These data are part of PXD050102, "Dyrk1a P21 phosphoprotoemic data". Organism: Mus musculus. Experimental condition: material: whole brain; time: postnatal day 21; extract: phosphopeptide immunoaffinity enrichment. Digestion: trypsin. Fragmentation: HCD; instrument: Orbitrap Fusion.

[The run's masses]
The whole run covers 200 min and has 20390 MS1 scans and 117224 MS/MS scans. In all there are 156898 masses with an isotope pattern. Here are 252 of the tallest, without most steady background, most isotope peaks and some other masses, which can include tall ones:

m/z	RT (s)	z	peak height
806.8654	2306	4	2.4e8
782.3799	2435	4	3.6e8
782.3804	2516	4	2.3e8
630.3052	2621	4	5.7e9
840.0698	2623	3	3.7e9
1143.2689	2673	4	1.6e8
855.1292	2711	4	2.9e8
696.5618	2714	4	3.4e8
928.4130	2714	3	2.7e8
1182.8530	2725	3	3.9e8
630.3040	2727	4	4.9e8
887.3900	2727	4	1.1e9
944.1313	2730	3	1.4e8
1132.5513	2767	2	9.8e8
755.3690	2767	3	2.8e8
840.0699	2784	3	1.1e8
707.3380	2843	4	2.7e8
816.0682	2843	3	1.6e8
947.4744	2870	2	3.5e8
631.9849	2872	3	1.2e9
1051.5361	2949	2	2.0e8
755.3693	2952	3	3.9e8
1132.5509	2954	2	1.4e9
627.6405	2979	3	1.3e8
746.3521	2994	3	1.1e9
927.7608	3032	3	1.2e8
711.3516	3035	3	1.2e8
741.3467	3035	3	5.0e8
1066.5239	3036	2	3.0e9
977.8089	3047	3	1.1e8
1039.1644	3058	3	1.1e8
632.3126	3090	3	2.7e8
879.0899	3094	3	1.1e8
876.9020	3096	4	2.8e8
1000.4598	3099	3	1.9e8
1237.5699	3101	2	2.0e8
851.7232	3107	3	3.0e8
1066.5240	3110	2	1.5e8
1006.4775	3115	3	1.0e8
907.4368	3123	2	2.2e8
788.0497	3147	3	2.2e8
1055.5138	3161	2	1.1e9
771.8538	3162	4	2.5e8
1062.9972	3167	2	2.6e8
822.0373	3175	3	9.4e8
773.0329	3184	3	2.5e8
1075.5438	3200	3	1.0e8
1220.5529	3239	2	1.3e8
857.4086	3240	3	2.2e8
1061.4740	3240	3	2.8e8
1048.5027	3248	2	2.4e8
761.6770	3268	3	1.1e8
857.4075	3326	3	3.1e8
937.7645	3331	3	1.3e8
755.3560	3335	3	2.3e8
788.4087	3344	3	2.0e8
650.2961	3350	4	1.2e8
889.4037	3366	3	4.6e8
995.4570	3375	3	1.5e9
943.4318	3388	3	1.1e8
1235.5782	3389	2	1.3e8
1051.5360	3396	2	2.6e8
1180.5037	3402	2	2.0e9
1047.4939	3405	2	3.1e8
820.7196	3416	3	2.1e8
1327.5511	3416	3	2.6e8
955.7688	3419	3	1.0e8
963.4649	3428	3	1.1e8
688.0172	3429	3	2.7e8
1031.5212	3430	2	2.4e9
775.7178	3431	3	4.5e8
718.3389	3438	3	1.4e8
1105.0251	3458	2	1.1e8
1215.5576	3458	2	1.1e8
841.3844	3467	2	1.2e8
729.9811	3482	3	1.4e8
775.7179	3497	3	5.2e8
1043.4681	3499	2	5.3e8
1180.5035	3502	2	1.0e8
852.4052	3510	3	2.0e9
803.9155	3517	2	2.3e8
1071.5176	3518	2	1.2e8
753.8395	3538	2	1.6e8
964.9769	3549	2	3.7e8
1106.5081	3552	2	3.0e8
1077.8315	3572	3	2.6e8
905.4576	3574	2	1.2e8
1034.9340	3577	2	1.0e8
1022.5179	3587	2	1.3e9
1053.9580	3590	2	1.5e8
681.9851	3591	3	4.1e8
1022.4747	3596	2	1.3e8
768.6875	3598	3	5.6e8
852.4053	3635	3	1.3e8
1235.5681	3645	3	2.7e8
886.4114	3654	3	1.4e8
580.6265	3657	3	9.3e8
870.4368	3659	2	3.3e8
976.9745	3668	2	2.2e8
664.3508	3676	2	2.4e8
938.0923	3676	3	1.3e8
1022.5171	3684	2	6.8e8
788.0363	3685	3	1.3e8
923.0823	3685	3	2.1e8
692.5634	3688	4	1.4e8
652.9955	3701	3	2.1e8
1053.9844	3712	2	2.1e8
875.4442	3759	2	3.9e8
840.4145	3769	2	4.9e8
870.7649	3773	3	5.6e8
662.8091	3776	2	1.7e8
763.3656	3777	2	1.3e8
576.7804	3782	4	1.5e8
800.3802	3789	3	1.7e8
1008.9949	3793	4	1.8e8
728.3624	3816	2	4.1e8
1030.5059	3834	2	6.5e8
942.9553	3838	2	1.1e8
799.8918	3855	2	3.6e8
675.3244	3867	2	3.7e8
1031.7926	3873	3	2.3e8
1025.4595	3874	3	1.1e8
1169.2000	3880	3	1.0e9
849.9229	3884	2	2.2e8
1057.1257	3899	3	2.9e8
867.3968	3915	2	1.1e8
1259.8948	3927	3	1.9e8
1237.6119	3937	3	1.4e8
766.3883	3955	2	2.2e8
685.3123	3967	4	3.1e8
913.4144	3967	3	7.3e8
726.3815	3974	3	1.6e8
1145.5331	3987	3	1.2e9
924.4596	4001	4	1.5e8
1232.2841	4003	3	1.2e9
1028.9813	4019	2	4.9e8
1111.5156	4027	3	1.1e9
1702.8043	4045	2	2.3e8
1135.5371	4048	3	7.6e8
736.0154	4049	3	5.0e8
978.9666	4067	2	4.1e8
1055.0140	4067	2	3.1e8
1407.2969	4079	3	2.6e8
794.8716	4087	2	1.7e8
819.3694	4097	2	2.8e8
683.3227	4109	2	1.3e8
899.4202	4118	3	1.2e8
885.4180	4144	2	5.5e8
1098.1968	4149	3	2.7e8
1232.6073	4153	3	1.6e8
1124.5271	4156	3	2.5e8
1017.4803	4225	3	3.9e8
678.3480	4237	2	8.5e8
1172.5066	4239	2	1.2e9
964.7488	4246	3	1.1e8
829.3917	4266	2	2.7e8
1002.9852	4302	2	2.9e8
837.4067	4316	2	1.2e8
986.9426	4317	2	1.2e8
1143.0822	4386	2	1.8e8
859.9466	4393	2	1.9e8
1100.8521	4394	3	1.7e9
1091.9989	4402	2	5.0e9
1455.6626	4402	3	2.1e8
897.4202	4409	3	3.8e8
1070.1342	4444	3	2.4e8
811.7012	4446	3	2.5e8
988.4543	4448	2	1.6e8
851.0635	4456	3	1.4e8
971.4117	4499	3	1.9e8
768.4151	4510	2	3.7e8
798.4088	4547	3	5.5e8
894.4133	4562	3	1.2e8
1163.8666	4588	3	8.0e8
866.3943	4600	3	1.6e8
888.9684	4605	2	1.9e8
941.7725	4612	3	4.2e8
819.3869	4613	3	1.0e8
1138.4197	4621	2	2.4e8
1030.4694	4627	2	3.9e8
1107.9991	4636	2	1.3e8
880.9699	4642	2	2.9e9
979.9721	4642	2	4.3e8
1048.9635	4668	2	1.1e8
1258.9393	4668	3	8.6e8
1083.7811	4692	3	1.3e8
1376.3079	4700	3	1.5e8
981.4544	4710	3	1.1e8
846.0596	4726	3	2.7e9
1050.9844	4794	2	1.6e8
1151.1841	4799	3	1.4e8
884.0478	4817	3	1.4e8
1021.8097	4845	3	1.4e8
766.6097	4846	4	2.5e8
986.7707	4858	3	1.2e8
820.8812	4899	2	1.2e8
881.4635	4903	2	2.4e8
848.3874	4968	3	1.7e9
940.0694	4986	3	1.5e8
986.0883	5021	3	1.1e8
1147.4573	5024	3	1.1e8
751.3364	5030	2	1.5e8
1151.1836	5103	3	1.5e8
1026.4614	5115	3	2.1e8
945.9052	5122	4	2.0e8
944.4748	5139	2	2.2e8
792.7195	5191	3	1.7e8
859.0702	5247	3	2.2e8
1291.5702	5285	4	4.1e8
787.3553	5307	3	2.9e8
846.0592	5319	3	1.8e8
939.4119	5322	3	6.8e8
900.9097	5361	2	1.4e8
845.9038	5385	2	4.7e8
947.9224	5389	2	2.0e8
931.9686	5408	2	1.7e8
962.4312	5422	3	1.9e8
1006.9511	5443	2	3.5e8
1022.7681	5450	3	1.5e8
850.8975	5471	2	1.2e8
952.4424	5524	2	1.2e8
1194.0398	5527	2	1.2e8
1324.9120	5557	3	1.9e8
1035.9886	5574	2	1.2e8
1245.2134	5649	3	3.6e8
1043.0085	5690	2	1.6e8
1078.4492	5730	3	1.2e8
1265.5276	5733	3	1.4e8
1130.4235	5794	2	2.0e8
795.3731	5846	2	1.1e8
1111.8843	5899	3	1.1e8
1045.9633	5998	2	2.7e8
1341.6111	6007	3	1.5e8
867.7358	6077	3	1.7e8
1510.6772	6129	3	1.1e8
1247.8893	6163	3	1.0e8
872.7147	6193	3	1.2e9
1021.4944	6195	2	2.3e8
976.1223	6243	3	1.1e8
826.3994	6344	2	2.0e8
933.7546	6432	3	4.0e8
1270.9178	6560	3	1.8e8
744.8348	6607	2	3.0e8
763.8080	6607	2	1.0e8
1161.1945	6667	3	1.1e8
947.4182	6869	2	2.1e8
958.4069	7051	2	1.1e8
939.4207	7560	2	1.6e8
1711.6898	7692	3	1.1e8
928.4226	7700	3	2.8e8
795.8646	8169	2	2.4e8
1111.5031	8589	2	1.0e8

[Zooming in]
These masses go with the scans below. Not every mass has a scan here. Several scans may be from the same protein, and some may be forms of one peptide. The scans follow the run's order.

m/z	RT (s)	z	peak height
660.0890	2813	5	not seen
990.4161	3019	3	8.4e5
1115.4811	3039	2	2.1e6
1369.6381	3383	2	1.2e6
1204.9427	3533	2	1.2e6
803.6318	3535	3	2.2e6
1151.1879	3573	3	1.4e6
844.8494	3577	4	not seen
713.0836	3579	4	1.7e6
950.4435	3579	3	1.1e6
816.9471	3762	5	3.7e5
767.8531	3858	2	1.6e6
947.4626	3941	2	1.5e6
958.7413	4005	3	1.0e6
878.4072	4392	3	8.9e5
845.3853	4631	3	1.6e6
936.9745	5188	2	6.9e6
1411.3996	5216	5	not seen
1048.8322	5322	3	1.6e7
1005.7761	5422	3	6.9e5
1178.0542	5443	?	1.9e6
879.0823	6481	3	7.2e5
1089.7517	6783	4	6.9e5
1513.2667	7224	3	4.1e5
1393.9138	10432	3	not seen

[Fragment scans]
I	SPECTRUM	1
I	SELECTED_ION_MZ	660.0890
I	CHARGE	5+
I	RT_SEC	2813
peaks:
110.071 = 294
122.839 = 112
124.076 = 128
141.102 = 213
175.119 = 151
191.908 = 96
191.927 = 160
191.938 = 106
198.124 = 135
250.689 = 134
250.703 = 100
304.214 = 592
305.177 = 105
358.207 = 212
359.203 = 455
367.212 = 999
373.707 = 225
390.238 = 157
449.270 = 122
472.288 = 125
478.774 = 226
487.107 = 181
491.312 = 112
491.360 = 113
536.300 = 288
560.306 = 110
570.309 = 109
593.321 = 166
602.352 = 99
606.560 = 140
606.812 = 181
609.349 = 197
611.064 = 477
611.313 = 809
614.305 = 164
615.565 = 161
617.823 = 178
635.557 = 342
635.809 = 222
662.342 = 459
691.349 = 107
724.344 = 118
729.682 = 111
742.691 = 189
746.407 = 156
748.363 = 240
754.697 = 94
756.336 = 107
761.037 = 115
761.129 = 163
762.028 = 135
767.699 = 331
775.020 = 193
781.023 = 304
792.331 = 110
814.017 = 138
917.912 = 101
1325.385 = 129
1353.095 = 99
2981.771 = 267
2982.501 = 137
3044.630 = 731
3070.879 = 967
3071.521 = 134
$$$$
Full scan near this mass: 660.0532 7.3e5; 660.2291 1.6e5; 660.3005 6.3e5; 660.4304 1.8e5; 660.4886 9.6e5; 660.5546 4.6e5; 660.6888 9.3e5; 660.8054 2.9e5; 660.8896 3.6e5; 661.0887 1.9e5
Candidate: [+304.2071]-SGSGS[+79.9663]VGNGSSRYS[+79.9663]PSQNS[+79.9663]PIHHIPSR [very low, 20%] / [+304.2071]-SGSGS[+79.9663]VGNGSSRYSPS[+79.9663]QNS[+79.9663]PIHHIPSR [very low, 15%] / [+304.2071]-SGSGS[+79.9663]VGNGSS[+79.9663]RYSPSQNS[+79.9663]PIHHIPSR [very low, 10%] / [+304.2071]-SGSGS[+79.9663]VGNGS[+79.9663]SRYSPSQNS[+79.9663]PIHHIPSR [very low, 10%] / other [low, 45%]
Positional isomers that this scan does not fully resolve.
Source protein: Bcl-2-associated transcription factor 1 (Bclaf1, Q8K019), if the peptide is right
Identified fragments (top candidate): 662.34 is b5-98; 359.20 is y3; 110.07 is H immonium; 536.30 is b3; 478.77 is y8^2; 373.71 is y6^2; 609.35 is y5; 593.32 is b4; 746.41 is y6; 175.12 is y1; 472.29 is y4; 449.27 is b2; 570.31 is y10-98^2; 756.34 is y19^3; 305.18 is y5^2

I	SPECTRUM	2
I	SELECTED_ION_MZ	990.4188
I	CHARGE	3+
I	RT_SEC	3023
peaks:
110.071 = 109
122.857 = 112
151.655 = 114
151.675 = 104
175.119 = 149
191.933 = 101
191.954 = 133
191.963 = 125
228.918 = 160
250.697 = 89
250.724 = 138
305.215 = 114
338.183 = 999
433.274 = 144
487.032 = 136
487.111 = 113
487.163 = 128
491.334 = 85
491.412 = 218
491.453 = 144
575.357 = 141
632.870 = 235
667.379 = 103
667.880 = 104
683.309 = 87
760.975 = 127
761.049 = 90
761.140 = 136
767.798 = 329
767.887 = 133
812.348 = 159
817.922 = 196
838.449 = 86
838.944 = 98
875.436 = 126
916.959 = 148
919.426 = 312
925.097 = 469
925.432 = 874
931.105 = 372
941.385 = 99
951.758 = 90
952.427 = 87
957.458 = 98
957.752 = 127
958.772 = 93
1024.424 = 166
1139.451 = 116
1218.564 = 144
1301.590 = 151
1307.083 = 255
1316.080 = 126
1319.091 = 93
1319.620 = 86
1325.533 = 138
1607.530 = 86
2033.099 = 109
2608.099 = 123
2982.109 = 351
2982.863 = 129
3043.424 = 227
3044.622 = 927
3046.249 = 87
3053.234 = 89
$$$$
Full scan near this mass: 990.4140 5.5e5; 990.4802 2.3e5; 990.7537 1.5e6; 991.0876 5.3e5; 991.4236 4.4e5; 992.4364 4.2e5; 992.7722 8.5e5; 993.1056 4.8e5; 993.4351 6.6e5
Candidate: [+304.2071]-QK[+304.2071]FHDS[+79.9663]EGDDT[+79.9663]EETEDYR [very high, 99%]
Source protein: Bcl-2-associated transcription factor 1 (Bclaf1, Q8K019)
Identified fragments: 338.18 is y2; 632.87 is b5^2; 817.92 is b9-98^2; 1024.42 is y8-98; 812.35 is y6; 175.12 is y1; 433.27 is b1; 575.36 is b4^2; 875.44 is b10-98^2; 1139.45 is y9-98; 305.22 is tag ion; 110.07 is H immonium; 667.88 is b6-98^2 isotope; 667.38 is b6-98^2; 941.39 is y7; 1607.53 is y13-98

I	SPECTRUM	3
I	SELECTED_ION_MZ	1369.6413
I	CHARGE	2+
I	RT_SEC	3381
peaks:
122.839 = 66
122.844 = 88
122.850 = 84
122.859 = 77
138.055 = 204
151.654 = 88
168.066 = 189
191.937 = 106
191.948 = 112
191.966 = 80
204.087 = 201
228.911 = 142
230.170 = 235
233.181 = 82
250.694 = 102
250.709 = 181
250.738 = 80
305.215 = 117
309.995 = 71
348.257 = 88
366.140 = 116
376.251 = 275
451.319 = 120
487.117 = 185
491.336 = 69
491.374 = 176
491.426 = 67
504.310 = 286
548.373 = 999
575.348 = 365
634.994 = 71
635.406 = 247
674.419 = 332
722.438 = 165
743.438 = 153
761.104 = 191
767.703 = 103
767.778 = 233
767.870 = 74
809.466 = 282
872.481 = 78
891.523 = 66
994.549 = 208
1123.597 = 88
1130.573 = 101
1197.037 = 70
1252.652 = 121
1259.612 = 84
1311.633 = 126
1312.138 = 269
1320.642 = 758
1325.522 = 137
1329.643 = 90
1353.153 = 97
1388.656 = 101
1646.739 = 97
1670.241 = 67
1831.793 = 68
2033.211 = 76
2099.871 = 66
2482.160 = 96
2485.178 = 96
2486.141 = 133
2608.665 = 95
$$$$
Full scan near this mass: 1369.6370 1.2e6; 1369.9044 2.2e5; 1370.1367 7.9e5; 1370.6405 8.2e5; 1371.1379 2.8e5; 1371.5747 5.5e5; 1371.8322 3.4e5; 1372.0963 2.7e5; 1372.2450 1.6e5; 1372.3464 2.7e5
Candidate: [+304.2071]-AQAVS[+79.9663]EEEEEEEGQSSSPK[+304.2071] [very high, 99%]
Source protein: ATP-dependent RNA helicase DDX24 (Ddx24, Q9ESV0)
Identified fragments: 548.37 is y2; 1320.64 is precursor-98^2; 575.35 is b3; 674.42 is b4; 504.31 is b2; 809.47 is y5; 376.25 is b1; 635.41 is y3; 994.55 is y7; 722.44 is y4; 743.44 is b5-98; 451.32 is y1; 305.22 is tag ion; 1388.66 is b10-98; 1130.57 is b8-98; 1646.74 is b12-98; 348.26 is a1; 1123.60 is y8; 1259.61 is b9-98; 872.48 is b6-98

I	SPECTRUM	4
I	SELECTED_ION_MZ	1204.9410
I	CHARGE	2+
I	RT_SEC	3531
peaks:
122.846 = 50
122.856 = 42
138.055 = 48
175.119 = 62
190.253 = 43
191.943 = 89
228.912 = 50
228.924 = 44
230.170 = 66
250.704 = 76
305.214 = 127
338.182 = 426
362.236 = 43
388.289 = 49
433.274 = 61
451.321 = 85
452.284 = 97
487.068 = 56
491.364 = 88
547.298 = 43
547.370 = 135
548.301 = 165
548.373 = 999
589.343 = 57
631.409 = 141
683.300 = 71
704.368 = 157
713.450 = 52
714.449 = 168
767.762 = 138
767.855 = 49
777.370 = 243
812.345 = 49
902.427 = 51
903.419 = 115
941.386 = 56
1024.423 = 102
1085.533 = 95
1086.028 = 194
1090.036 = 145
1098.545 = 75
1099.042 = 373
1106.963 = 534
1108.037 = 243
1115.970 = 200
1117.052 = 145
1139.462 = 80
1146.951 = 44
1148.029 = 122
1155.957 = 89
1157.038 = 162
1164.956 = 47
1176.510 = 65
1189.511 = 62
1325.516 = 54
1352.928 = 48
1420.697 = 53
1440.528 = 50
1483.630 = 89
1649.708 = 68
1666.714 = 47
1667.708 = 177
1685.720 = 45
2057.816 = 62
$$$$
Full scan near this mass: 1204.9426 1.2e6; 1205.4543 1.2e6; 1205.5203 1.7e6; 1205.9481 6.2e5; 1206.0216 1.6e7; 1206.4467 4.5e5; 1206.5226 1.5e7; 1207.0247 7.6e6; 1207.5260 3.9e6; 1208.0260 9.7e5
Against scan 2, the neutral mass is about 560.37 Da lighter. Shared peaks include that scan's y1, y2, y6 and y7.
Candidate: [+304.2071]-FHDS[+79.9663]EGDDT[+79.9663]EETEDYR [very high, 99%]
Source protein: Bcl-2-associated transcription factor 1 (Bclaf1, Q8K019)
Identified fragments: 338.18 is y2; 704.37 is b3; 305.21 is tag ion; 1024.42 is y8-98; 452.28 is b1; 1155.96 is precursor-98^2; 683.30 is y5; 1189.51 is b8-98; 175.12 is y1; 589.34 is b2; 941.39 is y7; 902.43 is b5-98; 812.35 is y6

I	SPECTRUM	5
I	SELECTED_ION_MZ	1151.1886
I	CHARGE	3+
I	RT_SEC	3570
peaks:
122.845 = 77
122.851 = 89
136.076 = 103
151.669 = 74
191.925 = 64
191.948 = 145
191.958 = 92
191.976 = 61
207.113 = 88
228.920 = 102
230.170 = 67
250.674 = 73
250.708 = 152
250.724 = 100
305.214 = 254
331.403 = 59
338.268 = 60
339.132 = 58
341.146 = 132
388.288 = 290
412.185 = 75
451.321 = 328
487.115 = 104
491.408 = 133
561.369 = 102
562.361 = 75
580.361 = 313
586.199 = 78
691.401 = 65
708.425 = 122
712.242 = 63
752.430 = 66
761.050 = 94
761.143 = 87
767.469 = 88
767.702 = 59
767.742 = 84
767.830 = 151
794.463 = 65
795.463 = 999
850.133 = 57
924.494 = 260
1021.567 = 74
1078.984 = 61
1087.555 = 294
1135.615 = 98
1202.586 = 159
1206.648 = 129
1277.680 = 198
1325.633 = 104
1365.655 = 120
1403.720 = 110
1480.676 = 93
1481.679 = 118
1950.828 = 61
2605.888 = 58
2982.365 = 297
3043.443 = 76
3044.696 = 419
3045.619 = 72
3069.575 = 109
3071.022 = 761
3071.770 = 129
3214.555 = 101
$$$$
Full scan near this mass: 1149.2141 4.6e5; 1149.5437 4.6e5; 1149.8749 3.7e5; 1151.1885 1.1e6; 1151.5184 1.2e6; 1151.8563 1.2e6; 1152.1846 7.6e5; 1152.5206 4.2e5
Candidate: unknown

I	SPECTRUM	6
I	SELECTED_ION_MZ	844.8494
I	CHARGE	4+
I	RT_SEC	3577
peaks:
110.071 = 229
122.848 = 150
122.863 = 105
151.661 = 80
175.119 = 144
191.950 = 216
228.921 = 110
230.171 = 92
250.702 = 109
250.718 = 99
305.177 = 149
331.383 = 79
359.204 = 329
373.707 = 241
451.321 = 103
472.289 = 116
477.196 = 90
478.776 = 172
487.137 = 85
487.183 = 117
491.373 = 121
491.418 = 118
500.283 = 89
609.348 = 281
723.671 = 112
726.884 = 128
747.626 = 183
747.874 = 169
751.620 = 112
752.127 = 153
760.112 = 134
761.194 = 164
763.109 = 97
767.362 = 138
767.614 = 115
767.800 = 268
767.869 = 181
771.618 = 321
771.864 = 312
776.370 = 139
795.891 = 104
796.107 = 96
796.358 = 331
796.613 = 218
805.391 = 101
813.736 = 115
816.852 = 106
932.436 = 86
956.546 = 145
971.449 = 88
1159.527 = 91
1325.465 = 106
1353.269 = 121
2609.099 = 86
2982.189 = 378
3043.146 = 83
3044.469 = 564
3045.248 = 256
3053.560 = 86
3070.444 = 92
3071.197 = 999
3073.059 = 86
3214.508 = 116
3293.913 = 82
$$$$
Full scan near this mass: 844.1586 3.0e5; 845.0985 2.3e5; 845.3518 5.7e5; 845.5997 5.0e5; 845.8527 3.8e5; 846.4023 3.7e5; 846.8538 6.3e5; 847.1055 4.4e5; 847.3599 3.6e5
Candidate: [+304.2071]-S[+79.9663]GS[+79.9663]GSVGNGS[+79.9663]SRYSPSQNS[+79.9663]PIHHIPSR [very low, 10%] / [+304.2071]-S[+79.9663]GSGS[+79.9663]VGNGS[+79.9663]SRYSPSQNS[+79.9663]PIHHIPSR [very low, 10%] / [+304.2071]-SGS[+79.9663]GS[+79.9663]VGNGS[+79.9663]SRYSPSQNS[+79.9663]PIHHIPSR [very low, 10%] / [+304.2071]-S[+79.9663]GS[+79.9663]GS[+79.9663]VGNGSSRYSPSQNS[+79.9663]PIHHIPSR [very low, 10%] / other [low, 60%]
Positional isomers that this scan does not fully resolve.
Source protein: Bcl-2-associated transcription factor 1 (Bclaf1, Q8K019), if the peptide is right
Identified fragments (top candidate): 359.20 is y3; 609.35 is y5; 373.71 is y6^2; 110.07 is H immonium; 478.78 is y8^2; 305.18 is y5^2; 956.55 is y8; 175.12 is y1; 472.29 is y4

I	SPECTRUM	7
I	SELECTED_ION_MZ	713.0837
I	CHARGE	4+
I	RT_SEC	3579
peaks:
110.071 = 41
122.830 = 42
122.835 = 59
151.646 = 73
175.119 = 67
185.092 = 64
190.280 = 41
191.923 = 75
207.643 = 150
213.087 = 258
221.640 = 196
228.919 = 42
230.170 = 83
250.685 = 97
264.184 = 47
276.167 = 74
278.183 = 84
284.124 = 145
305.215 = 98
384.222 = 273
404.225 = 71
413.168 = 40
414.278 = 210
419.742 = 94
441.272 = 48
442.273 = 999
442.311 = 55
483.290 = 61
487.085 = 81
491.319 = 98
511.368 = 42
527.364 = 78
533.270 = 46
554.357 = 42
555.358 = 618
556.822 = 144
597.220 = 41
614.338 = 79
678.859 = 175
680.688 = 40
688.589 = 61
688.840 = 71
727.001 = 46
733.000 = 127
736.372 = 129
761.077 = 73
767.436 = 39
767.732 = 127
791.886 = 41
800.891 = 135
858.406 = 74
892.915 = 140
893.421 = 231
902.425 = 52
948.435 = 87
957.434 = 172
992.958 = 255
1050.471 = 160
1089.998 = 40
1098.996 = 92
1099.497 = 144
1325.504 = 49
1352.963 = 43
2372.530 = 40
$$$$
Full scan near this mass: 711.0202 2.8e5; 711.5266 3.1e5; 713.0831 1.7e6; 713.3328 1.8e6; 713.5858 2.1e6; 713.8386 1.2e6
Candidate: [+304.2071]-HLPDAES[+79.9663]DEDEDFK[+304.2071]EQTR [very high, 99%]
Source protein: Septin-2 (Septin2, P42208)
Identified fragments: 442.27 is b1; 555.36 is b2; 384.22 is b4^2; 213.09 is internal-PD; 992.96 is y14-98^2; 893.42 is y12-98^2 isotope; 414.28 is a1; 221.64 is b1^2; 678.86 is y8^2; 957.43 is y13-98^2; 1050.47 is y15-98^2; 284.12 is internal-PDA; 1099.50 is y16-98^2 isotope; 556.82 is y6^2; 892.92 is y12-98^2; 800.89 is y10^2; 736.37 is y9^2; 305.22 is tag ion; 419.74 is b5^2; 1099.00 is y16-98^2; 278.18 is b2^2; 614.34 is y7^2; 527.36 is a2; 858.41 is y11^2; 276.17 is y2; 404.23 is y3; 688.84 is precursor-98^4 isotope; 175.12 is y1; 185.09 is internal-PD-28; 483.29 is y5^2; 688.59 is precursor-98^4; 533.27 is y4; 110.07 is H immonium; 791.89 is y10-18^2; 413.17 is internal-PDAE; 767.44 is b4

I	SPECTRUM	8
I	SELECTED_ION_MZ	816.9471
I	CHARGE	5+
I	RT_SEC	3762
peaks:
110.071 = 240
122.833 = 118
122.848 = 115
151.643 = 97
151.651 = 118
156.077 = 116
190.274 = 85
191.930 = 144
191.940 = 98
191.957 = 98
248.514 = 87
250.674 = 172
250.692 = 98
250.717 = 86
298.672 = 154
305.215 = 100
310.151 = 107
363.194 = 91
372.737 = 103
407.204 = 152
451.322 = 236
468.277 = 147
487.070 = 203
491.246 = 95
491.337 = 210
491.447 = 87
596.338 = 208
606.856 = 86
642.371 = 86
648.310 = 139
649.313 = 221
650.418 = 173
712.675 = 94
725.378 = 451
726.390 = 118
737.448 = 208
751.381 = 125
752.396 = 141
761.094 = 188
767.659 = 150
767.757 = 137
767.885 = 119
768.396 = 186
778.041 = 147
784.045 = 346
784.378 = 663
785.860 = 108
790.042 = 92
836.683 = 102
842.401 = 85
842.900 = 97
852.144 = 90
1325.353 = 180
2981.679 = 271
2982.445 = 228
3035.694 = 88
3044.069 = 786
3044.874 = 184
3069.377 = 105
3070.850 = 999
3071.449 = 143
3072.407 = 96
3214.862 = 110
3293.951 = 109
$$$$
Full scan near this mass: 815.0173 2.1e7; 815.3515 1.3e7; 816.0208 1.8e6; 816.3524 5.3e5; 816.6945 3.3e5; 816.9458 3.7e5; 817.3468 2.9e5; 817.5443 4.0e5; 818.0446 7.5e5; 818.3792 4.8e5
Candidate: [+304.2071]-YQEVS[+79.9663]QNDS[+79.9663]HEHLNNTS[+79.9663]SSS[+79.9663]PQHLSAQK[+304.2071] [very low, 10%] / [+304.2071]-YQEVS[+79.9663]QNDS[+79.9663]HEHLNNTSSS[+79.9663]S[+79.9663]PQHLSAQK[+304.2071] [very low, 10%] / [+304.2071]-YQEVS[+79.9663]QNDS[+79.9663]HEHLNNTSS[+79.9663]SS[+79.9663]PQHLSAQK[+304.2071] [very low, 5%] / [+304.2071]-YQEVS[+79.9663]QNDS[+79.9663]HEHLNNT[+79.9663]SSSS[+79.9663]PQHLSAQK[+304.2071] [very low, 5%] / other [moderate, 70%]
Positional isomers that this scan does not fully resolve.
Source protein: Potassium voltage-gated channel subfamily B member 2 (Kcnb2, A6H8H5), if the peptide is right
Identified fragments (top candidate): 725.38 is b3; 110.07 is H immonium; 451.32 is y1; 596.34 is b2; 737.45 is y4; 650.42 is y3; 468.28 is b1; 305.22 is tag ion; 606.86 is y8^2

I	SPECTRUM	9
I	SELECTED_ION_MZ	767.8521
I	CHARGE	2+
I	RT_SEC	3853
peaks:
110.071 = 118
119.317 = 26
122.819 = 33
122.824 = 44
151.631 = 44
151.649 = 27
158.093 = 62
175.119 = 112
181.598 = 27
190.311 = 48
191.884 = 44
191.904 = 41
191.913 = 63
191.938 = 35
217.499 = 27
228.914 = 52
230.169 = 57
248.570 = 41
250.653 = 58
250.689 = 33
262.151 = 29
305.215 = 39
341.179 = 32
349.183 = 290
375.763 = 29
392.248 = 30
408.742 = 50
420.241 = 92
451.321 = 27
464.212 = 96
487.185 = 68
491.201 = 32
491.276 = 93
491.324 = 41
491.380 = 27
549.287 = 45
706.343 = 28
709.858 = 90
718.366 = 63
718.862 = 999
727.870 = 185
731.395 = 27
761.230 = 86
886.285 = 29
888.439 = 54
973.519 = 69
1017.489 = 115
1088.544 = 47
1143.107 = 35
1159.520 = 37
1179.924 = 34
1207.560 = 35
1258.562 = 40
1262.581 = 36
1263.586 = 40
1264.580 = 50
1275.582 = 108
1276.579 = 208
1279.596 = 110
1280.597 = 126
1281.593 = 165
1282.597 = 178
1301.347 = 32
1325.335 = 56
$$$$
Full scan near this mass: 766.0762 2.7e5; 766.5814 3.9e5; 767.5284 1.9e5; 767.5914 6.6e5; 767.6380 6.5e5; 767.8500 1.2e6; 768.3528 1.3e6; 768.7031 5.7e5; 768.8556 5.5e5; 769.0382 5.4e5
Candidate: [+304.2071]-DELS[+79.9663]LEDSSR [very high, 99%]
Source protein: Stromal interaction molecule 2 (Stim2, P83093)
Identified fragments: 718.86 is precursor-98^2; 349.18 is y3; 1017.49 is y9-98; 175.12 is y1; 464.21 is y4; 420.24 is b1; 973.52 is b6-98; 158.09 is y1-17; 888.44 is y8-98; 1088.54 is b7-98; 549.29 is b2; 305.22 is tag ion; 392.25 is a1; 262.15 is y2; 706.34 is y6; 731.40 is b4-98

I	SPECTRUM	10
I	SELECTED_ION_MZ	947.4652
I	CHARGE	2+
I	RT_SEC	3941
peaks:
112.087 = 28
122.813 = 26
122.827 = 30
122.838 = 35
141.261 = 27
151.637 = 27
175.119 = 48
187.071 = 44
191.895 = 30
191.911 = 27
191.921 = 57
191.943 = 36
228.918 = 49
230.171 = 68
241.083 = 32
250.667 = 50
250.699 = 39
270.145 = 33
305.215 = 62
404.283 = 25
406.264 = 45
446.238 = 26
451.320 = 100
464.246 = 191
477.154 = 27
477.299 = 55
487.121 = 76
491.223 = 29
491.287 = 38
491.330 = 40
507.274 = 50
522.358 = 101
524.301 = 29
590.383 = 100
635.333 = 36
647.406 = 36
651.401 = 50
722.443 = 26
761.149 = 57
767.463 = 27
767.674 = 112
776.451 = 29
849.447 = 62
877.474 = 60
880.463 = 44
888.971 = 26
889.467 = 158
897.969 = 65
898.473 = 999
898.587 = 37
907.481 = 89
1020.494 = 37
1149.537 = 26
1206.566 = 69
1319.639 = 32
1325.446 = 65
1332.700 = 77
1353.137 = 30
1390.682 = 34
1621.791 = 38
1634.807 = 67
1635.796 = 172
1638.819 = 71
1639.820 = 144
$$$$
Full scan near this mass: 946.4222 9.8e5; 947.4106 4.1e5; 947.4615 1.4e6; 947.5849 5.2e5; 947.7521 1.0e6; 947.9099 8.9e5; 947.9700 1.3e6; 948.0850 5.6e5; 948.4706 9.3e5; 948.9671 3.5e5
Candidate: [+304.2071]-TALGES[+79.9663]TASLDSTTR [low, 45%] / [+304.2071]-TALGESTAS[+79.9663]LDSTTR [very low, 35%] / [+304.2071]-TALGEST[+79.9663]ASLDSTTR [very low, 20%]
Positional isomers that this scan does not fully resolve.
Source protein: Cadherin EGF LAG seven-pass G-type receptor 1 (Celsr1, O35161)
Identified fragments (top candidate): 898.47 is precursor-98^2; 464.25 is y4; 590.38 is b3; 1332.70 is b11-98; 1206.57 is y12-98; 305.22 is tag ion; 477.30 is b2; 175.12 is y1; 406.26 is b1; 187.07 is internal-GE; 1020.49 is y10-98; 647.41 is b4; 1390.68 is y14-98; 1319.64 is y13-98; 776.45 is b5; 112.09 is R-17 immonium; 446.24 is y4-18; 1149.54 is y11-98

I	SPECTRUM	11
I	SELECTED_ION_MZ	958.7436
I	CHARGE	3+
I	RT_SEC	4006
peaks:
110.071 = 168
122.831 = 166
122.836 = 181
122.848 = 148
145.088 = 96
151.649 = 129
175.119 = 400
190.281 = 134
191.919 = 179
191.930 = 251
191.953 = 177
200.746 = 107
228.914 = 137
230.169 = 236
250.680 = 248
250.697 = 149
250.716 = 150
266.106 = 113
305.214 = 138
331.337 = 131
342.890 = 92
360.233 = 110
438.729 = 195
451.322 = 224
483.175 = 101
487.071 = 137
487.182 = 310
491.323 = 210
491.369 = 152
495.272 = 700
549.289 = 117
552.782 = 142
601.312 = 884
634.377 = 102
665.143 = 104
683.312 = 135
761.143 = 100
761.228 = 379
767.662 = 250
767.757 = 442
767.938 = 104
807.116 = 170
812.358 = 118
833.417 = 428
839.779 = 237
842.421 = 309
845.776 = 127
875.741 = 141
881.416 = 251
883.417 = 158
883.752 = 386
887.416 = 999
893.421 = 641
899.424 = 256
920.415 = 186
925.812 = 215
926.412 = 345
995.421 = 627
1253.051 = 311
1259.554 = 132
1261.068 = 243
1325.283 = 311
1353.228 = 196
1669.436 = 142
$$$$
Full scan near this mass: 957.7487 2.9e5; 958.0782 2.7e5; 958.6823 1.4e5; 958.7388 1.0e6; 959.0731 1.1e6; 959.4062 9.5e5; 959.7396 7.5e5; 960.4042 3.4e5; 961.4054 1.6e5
Candidate: [+304.2071]-SMC[+57.0215]ENS[+79.9663]PQTSS[+79.9663]PDLSSEELRR [moderate, 70%] / [+304.2071]-SMC[+57.0215]ENS[+79.9663]PQTS[+79.9663]SPDLSSEELRR [very low, 10%] / [+304.2071]-SMC[+57.0215]ENS[+79.9663]PQT[+79.9663]SSPDLSSEELRR [very low, 5%]
Positional isomers that this scan does not fully resolve.
Source protein: Ataxin-3 (Atxn3, Q9CVD2)
Identified fragments (top candidate): 601.31 is y10^2; 495.27 is y8^2; 995.42 is b6-98; 175.12 is y1; 926.41 is b5; 842.42 is y15-98^2; 438.73 is y7^2; 552.78 is y9^2; 305.21 is tag ion; 683.31 is b3; 812.36 is b4

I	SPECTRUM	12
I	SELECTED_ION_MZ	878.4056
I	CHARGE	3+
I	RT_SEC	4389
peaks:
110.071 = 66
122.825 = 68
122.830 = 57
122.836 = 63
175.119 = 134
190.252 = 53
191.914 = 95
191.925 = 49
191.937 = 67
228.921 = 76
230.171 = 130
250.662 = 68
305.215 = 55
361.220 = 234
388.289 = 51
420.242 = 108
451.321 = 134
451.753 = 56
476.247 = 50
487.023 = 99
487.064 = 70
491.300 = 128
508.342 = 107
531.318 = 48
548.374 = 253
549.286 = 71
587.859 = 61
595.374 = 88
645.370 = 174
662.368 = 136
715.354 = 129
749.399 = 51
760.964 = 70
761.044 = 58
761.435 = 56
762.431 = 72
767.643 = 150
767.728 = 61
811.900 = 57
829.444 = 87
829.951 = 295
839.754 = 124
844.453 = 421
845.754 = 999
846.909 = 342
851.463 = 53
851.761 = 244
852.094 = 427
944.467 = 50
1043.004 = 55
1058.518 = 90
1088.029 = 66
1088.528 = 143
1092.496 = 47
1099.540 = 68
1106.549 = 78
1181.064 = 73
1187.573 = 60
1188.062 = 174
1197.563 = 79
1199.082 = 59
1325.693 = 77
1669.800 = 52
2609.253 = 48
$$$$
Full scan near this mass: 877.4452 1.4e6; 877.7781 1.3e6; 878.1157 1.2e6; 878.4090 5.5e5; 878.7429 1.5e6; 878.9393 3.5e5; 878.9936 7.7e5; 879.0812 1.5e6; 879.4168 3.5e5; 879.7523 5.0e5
Relative to scan 9, this peptide measures about 1098.51 Da heavier. Recurring here: scan 9's b1, b2 and y1.
Candidate: [+304.2071]-DELSLEDSSRGES[+79.9663]PVTADVSR [high, 90%]
Source protein: Stromal interaction molecule 2 (Stim2, P83093)
Identified fragments: 845.75 is precursor-98^3; 844.45 is y8; 361.22 is y3; 1088.53 is b18-98^2 isotope; 662.37 is b3; 175.12 is y1; 715.35 is y14-98^2; 420.24 is b1; 1058.52 is y20-98^2; 1106.55 is b7; 1181.06 is b20-98^2; 549.29 is b2; 1099.54 is y11-98; 1088.03 is b18-98^2; 811.90 is b12^2; 305.22 is tag ion; 749.40 is b4; 476.25 is y4; 944.47 is b15-98^2

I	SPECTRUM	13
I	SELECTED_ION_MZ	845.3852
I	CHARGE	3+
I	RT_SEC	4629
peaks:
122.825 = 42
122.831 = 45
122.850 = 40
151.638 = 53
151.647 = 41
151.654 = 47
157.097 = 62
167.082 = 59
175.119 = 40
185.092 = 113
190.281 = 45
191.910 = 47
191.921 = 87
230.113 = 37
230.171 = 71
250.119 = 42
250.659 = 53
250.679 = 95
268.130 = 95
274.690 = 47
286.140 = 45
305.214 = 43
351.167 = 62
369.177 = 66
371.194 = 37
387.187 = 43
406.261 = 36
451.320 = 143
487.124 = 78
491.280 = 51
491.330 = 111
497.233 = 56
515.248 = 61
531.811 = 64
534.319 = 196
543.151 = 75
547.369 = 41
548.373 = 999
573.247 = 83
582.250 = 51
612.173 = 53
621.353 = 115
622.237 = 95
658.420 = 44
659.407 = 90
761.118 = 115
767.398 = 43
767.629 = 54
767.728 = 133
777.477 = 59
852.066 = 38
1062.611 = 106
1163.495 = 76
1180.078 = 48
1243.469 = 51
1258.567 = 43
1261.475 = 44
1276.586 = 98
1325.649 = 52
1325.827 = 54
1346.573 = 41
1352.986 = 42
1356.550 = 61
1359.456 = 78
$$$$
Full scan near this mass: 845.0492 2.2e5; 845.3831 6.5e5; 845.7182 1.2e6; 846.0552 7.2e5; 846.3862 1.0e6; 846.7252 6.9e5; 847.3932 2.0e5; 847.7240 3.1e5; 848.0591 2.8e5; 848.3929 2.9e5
Candidate: [+304.2071]-TQSS[+79.9663]S[+79.9663]C[+57.0215]EDLPSTTQPK[+304.2071] [high, 90%]
Source protein: Isoform 3 of Peripheral plasma membrane protein CASK (Cask, O70589-3)
Identified fragments: 548.37 is y2; 534.32 is b2; 451.32 is y1; 621.35 is b3; 1062.61 is y7; 268.13 is internal-PST-18; 659.41 is y3-17; 1359.46 is b8; 531.81 is y7^2; 515.25 is internal-PSTTQ; 777.48 is y4; 274.69 is y2^2; 286.14 is internal-PST; 658.42 is y3-18; 1261.48 is b8-98; 387.19 is internal-PSTT; 305.21 is tag ion; 406.26 is b1

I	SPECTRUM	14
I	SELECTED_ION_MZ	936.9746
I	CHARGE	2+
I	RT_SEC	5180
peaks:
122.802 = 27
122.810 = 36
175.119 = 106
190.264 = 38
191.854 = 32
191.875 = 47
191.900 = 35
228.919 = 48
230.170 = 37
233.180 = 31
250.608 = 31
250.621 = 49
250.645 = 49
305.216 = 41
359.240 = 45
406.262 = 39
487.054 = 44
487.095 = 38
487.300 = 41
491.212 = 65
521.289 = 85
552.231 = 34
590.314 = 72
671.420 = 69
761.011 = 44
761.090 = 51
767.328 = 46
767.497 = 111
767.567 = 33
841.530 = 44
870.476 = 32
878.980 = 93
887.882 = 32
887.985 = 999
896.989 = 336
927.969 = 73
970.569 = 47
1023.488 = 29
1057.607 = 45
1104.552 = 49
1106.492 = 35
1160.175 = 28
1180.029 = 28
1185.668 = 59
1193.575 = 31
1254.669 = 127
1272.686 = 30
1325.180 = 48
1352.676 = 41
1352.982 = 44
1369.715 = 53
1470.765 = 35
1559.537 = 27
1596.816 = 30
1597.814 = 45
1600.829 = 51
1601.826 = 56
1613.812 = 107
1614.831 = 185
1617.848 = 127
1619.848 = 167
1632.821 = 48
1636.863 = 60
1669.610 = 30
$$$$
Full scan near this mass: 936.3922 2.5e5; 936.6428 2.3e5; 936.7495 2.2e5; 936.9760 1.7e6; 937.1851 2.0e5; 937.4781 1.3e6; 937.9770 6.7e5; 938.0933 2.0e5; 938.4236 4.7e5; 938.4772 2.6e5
Candidate: [+304.2071]-TDS[+79.9663]QSEAVAIQAIR [very high, 98%]
Source protein: Arf-GAP with GTPase, ANK repeat and PH domain-containing protein 2 (Agap2, Q3UHD9)
Identified fragments: 887.99 is precursor-98^2; 175.12 is y1; 521.29 is b2; 927.97 is precursor-18^2; 590.31 is b3-98; 671.42 is y6; 1185.67 is y11; 1369.72 is y13-98; 1104.55 is b8-98; 970.57 is y9; 1057.61 is y10; 359.24 is y3; 841.53 is y8; 305.22 is tag ion; 487.30 is y4; 406.26 is b1

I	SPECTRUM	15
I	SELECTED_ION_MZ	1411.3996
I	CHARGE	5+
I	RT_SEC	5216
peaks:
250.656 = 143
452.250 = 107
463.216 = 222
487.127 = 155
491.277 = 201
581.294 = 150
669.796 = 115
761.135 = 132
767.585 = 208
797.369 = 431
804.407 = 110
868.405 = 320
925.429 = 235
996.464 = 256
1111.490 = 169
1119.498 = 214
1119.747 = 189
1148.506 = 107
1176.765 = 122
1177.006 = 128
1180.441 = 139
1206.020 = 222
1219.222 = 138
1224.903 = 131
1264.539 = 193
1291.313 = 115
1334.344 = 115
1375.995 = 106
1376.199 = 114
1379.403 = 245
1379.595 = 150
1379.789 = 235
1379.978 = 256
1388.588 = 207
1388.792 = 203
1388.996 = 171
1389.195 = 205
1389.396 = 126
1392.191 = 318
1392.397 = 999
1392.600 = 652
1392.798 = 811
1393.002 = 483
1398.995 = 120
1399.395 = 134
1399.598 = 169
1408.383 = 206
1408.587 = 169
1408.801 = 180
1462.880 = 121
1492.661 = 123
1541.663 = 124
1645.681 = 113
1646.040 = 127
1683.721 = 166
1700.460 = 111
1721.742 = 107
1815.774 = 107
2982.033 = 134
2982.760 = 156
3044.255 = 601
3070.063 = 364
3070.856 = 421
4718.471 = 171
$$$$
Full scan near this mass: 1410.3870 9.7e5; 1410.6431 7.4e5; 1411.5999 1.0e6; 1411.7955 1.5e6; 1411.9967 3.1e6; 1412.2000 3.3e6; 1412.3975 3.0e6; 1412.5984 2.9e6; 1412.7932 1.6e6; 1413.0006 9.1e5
Candidate: none found

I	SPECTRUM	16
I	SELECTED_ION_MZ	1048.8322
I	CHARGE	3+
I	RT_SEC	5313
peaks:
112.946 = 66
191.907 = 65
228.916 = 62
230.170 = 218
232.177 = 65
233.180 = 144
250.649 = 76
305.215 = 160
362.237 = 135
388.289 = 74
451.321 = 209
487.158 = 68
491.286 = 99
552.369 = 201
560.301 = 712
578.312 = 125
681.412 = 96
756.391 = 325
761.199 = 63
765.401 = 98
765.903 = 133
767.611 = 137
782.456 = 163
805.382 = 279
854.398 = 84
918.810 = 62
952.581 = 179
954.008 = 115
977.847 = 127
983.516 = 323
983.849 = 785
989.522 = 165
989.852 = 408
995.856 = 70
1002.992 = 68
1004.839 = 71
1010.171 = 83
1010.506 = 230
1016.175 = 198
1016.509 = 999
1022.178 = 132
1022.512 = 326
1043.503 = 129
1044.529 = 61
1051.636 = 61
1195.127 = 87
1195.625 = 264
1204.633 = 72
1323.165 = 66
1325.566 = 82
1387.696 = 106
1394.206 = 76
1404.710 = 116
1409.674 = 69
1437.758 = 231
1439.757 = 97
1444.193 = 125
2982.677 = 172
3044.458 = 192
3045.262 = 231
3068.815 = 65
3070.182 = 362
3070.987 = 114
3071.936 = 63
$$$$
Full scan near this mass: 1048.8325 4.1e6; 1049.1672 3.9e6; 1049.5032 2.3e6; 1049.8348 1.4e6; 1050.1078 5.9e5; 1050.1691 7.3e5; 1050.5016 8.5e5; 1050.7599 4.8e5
Candidate: [+304.2071]-GES[+79.9663]PVTADVSRGS[+79.9663]PEC[+57.0215]VGLTETK[+304.2071] [moderate, 70%] / [+304.2071]-GES[+79.9663]PVT[+79.9663]ADVSRGSPEC[+57.0215]VGLTETK[+304.2071] [very low, 15%] / [+304.2071]-GES[+79.9663]PVTADVS[+79.9663]RGSPEC[+57.0215]VGLTETK[+304.2071] [very low, 15%]
Positional isomers that this scan does not fully resolve.
Source protein: Stromal interaction molecule 2 (Stim2, P83093)
Identified fragments (top candidate): 560.30 is b3-98; 805.38 is b13-98^2; 1437.76 is y10; 451.32 is y1; 552.37 is y2; 1016.18 is precursor-98^3; 782.46 is y4; 305.22 is tag ion; 362.24 is b1; 491.29 is b2; 681.41 is y3; 1195.13 is y20-98^2; 854.40 is b5; 1051.64 is y7

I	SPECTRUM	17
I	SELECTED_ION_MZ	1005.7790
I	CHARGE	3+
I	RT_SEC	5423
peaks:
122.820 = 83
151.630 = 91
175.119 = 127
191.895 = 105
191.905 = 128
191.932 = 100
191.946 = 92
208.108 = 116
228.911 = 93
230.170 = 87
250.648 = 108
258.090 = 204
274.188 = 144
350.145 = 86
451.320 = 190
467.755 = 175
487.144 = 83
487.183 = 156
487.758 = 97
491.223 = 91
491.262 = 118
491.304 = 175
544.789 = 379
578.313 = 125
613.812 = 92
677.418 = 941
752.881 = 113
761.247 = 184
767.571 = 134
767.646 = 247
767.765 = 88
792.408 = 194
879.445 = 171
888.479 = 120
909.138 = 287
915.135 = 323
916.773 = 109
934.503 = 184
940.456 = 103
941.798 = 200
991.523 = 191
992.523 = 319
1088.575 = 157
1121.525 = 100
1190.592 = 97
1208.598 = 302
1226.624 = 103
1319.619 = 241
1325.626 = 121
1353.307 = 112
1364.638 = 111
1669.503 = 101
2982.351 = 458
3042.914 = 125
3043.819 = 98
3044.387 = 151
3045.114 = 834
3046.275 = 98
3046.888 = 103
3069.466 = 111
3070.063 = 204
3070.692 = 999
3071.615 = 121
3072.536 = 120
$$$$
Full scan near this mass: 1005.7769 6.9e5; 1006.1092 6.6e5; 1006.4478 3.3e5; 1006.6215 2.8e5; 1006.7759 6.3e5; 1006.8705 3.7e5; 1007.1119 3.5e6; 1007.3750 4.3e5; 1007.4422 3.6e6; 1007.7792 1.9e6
Candidate: [+304.2071]-SADVDSLSESS[+79.9663]PNSS[+79.9663]PGPC[+57.0215]PEK[+304.2071] [low, 55%] / [+304.2071]-SADVDSLSESS[+79.9663]PNS[+79.9663]SPGPC[+57.0215]PEK[+304.2071] [very low, 15%] / [+304.2071]-SADVDSLSESSPNS[+79.9663]S[+79.9663]PGPC[+57.0215]PEK[+304.2071] [very low, 10%] / [+304.2071]-SADVDSLSES[+79.9663]SPNSS[+79.9663]PGPC[+57.0215]PEK[+304.2071] [very low, 5%]
Positional isomers that this scan does not fully resolve.
Source protein: Adropin (Enho, Q8K1D8)
Identified fragments (top candidate): 677.42 is y3; 544.79 is y7^2; 992.52 is b7; 1208.60 is b9; 792.41 is b5; 991.52 is y6; 451.32 is y1; 934.50 is y5; 467.76 is y5^2; 879.45 is b6; 1088.58 is y7; 578.31 is b3; 1190.59 is b9-18

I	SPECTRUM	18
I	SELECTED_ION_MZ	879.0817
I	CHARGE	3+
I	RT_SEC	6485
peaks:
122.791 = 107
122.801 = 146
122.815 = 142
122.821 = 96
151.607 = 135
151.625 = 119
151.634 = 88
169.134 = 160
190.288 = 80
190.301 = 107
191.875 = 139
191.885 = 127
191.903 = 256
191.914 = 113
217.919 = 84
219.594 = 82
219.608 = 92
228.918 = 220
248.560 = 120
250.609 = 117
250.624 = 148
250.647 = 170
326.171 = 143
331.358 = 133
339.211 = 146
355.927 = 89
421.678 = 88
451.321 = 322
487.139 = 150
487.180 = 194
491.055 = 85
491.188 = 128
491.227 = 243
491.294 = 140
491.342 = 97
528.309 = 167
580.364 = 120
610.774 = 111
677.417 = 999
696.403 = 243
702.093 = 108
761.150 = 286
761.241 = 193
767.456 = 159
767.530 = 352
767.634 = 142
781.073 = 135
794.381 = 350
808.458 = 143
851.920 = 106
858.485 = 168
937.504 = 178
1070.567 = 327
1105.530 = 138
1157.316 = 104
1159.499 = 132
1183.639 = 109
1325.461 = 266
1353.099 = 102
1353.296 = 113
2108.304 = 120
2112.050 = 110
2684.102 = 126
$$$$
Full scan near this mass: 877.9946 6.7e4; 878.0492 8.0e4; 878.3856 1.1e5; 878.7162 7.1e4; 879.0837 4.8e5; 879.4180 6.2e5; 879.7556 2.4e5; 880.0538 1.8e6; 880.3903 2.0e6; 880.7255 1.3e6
Candidate: [+304.2071]-GPS[+79.9663]PAPVDTES[+79.9663]PVEMPEK[+304.2071] [high, 85%] / [+304.2071]-GPS[+79.9663]PAPVDT[+79.9663]ESPVEMPEK[+304.2071] [very low, 5%]
Positional isomers that this scan does not fully resolve.
Source protein: Telomere length regulation protein TEL2 homolog (Telo2, Q9DC40)
Identified fragments (top candidate): 677.42 is y3; 794.38 is b5; 451.32 is y1; 696.40 is b5-98; 937.50 is y5; 528.31 is b3-98; 339.21 is y3^2; 808.46 is y4; 326.17 is internal-PVE; 1105.53 is b8; 580.36 is y2

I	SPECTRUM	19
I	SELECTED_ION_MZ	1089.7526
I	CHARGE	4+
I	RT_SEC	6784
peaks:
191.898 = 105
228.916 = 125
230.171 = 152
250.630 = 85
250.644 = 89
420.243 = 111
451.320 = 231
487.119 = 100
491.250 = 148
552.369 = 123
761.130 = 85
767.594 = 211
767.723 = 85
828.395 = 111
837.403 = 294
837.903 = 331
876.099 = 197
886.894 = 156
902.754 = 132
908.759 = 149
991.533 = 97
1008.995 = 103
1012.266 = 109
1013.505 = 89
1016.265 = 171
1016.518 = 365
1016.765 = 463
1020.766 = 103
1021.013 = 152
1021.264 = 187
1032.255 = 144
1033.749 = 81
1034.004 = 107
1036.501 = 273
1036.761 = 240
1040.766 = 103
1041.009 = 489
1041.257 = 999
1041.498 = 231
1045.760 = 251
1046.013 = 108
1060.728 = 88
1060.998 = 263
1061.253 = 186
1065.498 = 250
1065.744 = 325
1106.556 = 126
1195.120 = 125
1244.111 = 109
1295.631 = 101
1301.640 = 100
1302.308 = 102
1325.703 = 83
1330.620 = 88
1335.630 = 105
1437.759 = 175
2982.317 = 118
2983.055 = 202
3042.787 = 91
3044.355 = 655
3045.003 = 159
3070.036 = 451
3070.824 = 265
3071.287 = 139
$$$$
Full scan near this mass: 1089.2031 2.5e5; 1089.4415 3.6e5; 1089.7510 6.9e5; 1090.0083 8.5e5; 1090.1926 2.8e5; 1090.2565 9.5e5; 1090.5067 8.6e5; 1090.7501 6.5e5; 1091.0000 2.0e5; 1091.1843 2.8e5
Candidate: [+304.2071]-DELSLEDS[+79.9663]SRGES[+79.9663]PVTADVSRGS[+79.9663]PEC[+57.0215]VGLTETK[+304.2071] [very low, 20%] / [+304.2071]-DELSLEDSS[+79.9663]RGES[+79.9663]PVTADVSRGS[+79.9663]PEC[+57.0215]VGLTETK[+304.2071] [very low, 20%] / [+304.2071]-DELSLEDS[+79.9663]SRGES[+79.9663]PVTADVS[+79.9663]RGSPEC[+57.0215]VGLTETK[+304.2071] [very low, 5%] / other [low, 55%]
Positional isomers that this scan does not fully resolve.
Source protein: Stromal interaction molecule 2 (Stim2, P83093), if the peptide is right
Identified fragments (top candidate): 451.32 is y1; 1437.76 is y10; 1106.56 is b7; 1195.12 is y20-98^2; 552.37 is y2; 420.24 is b1; 1244.11 is y20^2; 991.53 is b6

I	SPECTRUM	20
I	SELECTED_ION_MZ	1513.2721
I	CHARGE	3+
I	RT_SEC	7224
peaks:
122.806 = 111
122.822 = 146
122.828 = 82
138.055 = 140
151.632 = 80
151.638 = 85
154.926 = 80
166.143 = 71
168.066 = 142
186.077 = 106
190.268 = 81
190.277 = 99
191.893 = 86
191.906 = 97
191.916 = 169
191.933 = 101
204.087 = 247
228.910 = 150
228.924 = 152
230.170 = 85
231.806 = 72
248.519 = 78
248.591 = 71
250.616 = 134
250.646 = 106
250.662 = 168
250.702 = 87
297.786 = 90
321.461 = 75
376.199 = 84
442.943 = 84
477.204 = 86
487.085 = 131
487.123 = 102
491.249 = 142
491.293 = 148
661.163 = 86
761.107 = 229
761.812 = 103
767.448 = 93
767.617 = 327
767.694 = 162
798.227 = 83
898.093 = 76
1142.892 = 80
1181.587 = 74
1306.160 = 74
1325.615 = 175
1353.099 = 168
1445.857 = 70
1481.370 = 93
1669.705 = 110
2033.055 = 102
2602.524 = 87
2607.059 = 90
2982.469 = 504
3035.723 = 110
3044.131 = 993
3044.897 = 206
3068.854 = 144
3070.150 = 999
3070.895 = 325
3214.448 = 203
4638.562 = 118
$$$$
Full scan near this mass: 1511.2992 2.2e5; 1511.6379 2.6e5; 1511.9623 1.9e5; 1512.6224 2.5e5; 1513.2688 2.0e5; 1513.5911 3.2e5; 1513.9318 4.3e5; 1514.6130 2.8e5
Candidate: no confident match

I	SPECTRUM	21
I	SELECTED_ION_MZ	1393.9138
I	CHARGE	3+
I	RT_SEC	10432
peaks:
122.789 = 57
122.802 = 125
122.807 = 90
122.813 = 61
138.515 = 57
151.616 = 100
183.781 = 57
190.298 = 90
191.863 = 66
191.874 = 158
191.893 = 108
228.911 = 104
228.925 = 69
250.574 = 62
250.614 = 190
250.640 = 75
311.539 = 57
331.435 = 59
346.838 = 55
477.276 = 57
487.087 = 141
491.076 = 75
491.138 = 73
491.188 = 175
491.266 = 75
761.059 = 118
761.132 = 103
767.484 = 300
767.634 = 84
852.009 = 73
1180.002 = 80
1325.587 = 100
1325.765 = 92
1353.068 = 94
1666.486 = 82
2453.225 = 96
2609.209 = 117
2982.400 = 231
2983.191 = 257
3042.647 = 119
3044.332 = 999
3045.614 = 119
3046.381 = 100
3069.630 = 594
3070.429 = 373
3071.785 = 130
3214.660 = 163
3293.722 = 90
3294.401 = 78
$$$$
Candidate: unassigned

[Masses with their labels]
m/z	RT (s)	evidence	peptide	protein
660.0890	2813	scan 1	[+304.2071]-SGSGS[+79.9663]VGNGSSRYS[+79.9663]PSQNS[+79.9663]PIHHIPSR (only a guess)	Bclaf1, if the peptide is right
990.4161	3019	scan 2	[+304.2071]-QK[+304.2071]FHDS[+79.9663]EGDDT[+79.9663]EETEDYR	Bclaf1
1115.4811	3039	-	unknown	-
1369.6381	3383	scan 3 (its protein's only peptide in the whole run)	[+304.2071]-AQAVS[+79.9663]EEEEEEEGQSSSPK[+304.2071]	Ddx24 (rests on one peptide)
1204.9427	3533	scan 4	[+304.2071]-FHDS[+79.9663]EGDDT[+79.9663]EETEDYR	Bclaf1
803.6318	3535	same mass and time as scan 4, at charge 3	[+304.2071]-FHDS[+79.9663]EGDDT[+79.9663]EETEDYR	Bclaf1
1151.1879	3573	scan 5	unknown	-
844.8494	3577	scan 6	[+304.2071]-S[+79.9663]GS[+79.9663]GSVGNGS[+79.9663]SRYSPSQNS[+79.9663]PIHHIPSR (only a guess)	Bclaf1, if the peptide is right
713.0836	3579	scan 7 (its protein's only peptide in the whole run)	[+304.2071]-HLPDAES[+79.9663]DEDEDFK[+304.2071]EQTR	Septin2 (rests on one peptide)
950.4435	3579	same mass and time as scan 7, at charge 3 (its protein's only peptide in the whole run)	[+304.2071]-HLPDAES[+79.9663]DEDEDFK[+304.2071]EQTR	Septin2 (rests on one peptide)
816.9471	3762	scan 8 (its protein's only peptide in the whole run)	[+304.2071]-YQEVS[+79.9663]QNDS[+79.9663]HEHLNNTS[+79.9663]SSS[+79.9663]PQHLSAQK[+304.2071] (only a guess)	Kcnb2, if the peptide is right (rests on one peptide)
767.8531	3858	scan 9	[+304.2071]-DELS[+79.9663]LEDSSR	Stim2
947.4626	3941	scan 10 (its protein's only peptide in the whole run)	[+304.2071]-TALGES[+79.9663]TASLDSTTR (site uncertain)	Celsr1 (rests on one peptide)
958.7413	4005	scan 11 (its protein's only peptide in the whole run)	[+304.2071]-SMC[+57.0215]ENS[+79.9663]PQTSS[+79.9663]PDLSSEELRR (site uncertain)	Atxn3 (rests on one peptide)
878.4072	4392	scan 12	[+304.2071]-DELSLEDSSRGES[+79.9663]PVTADVSR	Stim2
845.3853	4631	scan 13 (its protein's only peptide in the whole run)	[+304.2071]-TQSS[+79.9663]S[+79.9663]C[+57.0215]EDLPSTTQPK[+304.2071]	Cask (rests on one peptide)
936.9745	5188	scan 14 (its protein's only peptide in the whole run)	[+304.2071]-TDS[+79.9663]QSEAVAIQAIR	Agap2 (rests on one peptide)
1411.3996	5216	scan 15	unknown	-
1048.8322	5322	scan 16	[+304.2071]-GES[+79.9663]PVTADVSRGS[+79.9663]PEC[+57.0215]VGLTETK[+304.2071] (site uncertain)	Stim2
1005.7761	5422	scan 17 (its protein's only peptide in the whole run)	[+304.2071]-SADVDSLSESS[+79.9663]PNSS[+79.9663]PGPC[+57.0215]PEK[+304.2071] (site uncertain)	Enho (rests on one peptide)
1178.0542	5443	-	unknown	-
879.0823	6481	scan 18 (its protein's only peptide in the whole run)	[+304.2071]-GPS[+79.9663]PAPVDTES[+79.9663]PVEMPEK[+304.2071] (site uncertain)	Telo2 (rests on one peptide)
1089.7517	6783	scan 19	[+304.2071]-DELSLEDS[+79.9663]SRGES[+79.9663]PVTADVSRGS[+79.9663]PEC[+57.0215]VGLTETK[+304.2071] (only a guess)	Stim2, if the peptide is right
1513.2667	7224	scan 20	unknown	-
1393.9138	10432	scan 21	unknown	-

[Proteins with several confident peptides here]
- Scans 2 and 4: 2 peptides of Bcl-2-associated transcription factor 1 (Bclaf1, Q8K019). These scans cover residues 390-407 of its 919 residues. Scans 1 and 6 may belong here too.
- Scans 9, 12 and 16: 3 peptides of Stromal interaction molecule 2 (Stim2, P83093). These scans cover residues 628-660 of its 746 residues. Scan 19 may belong here too.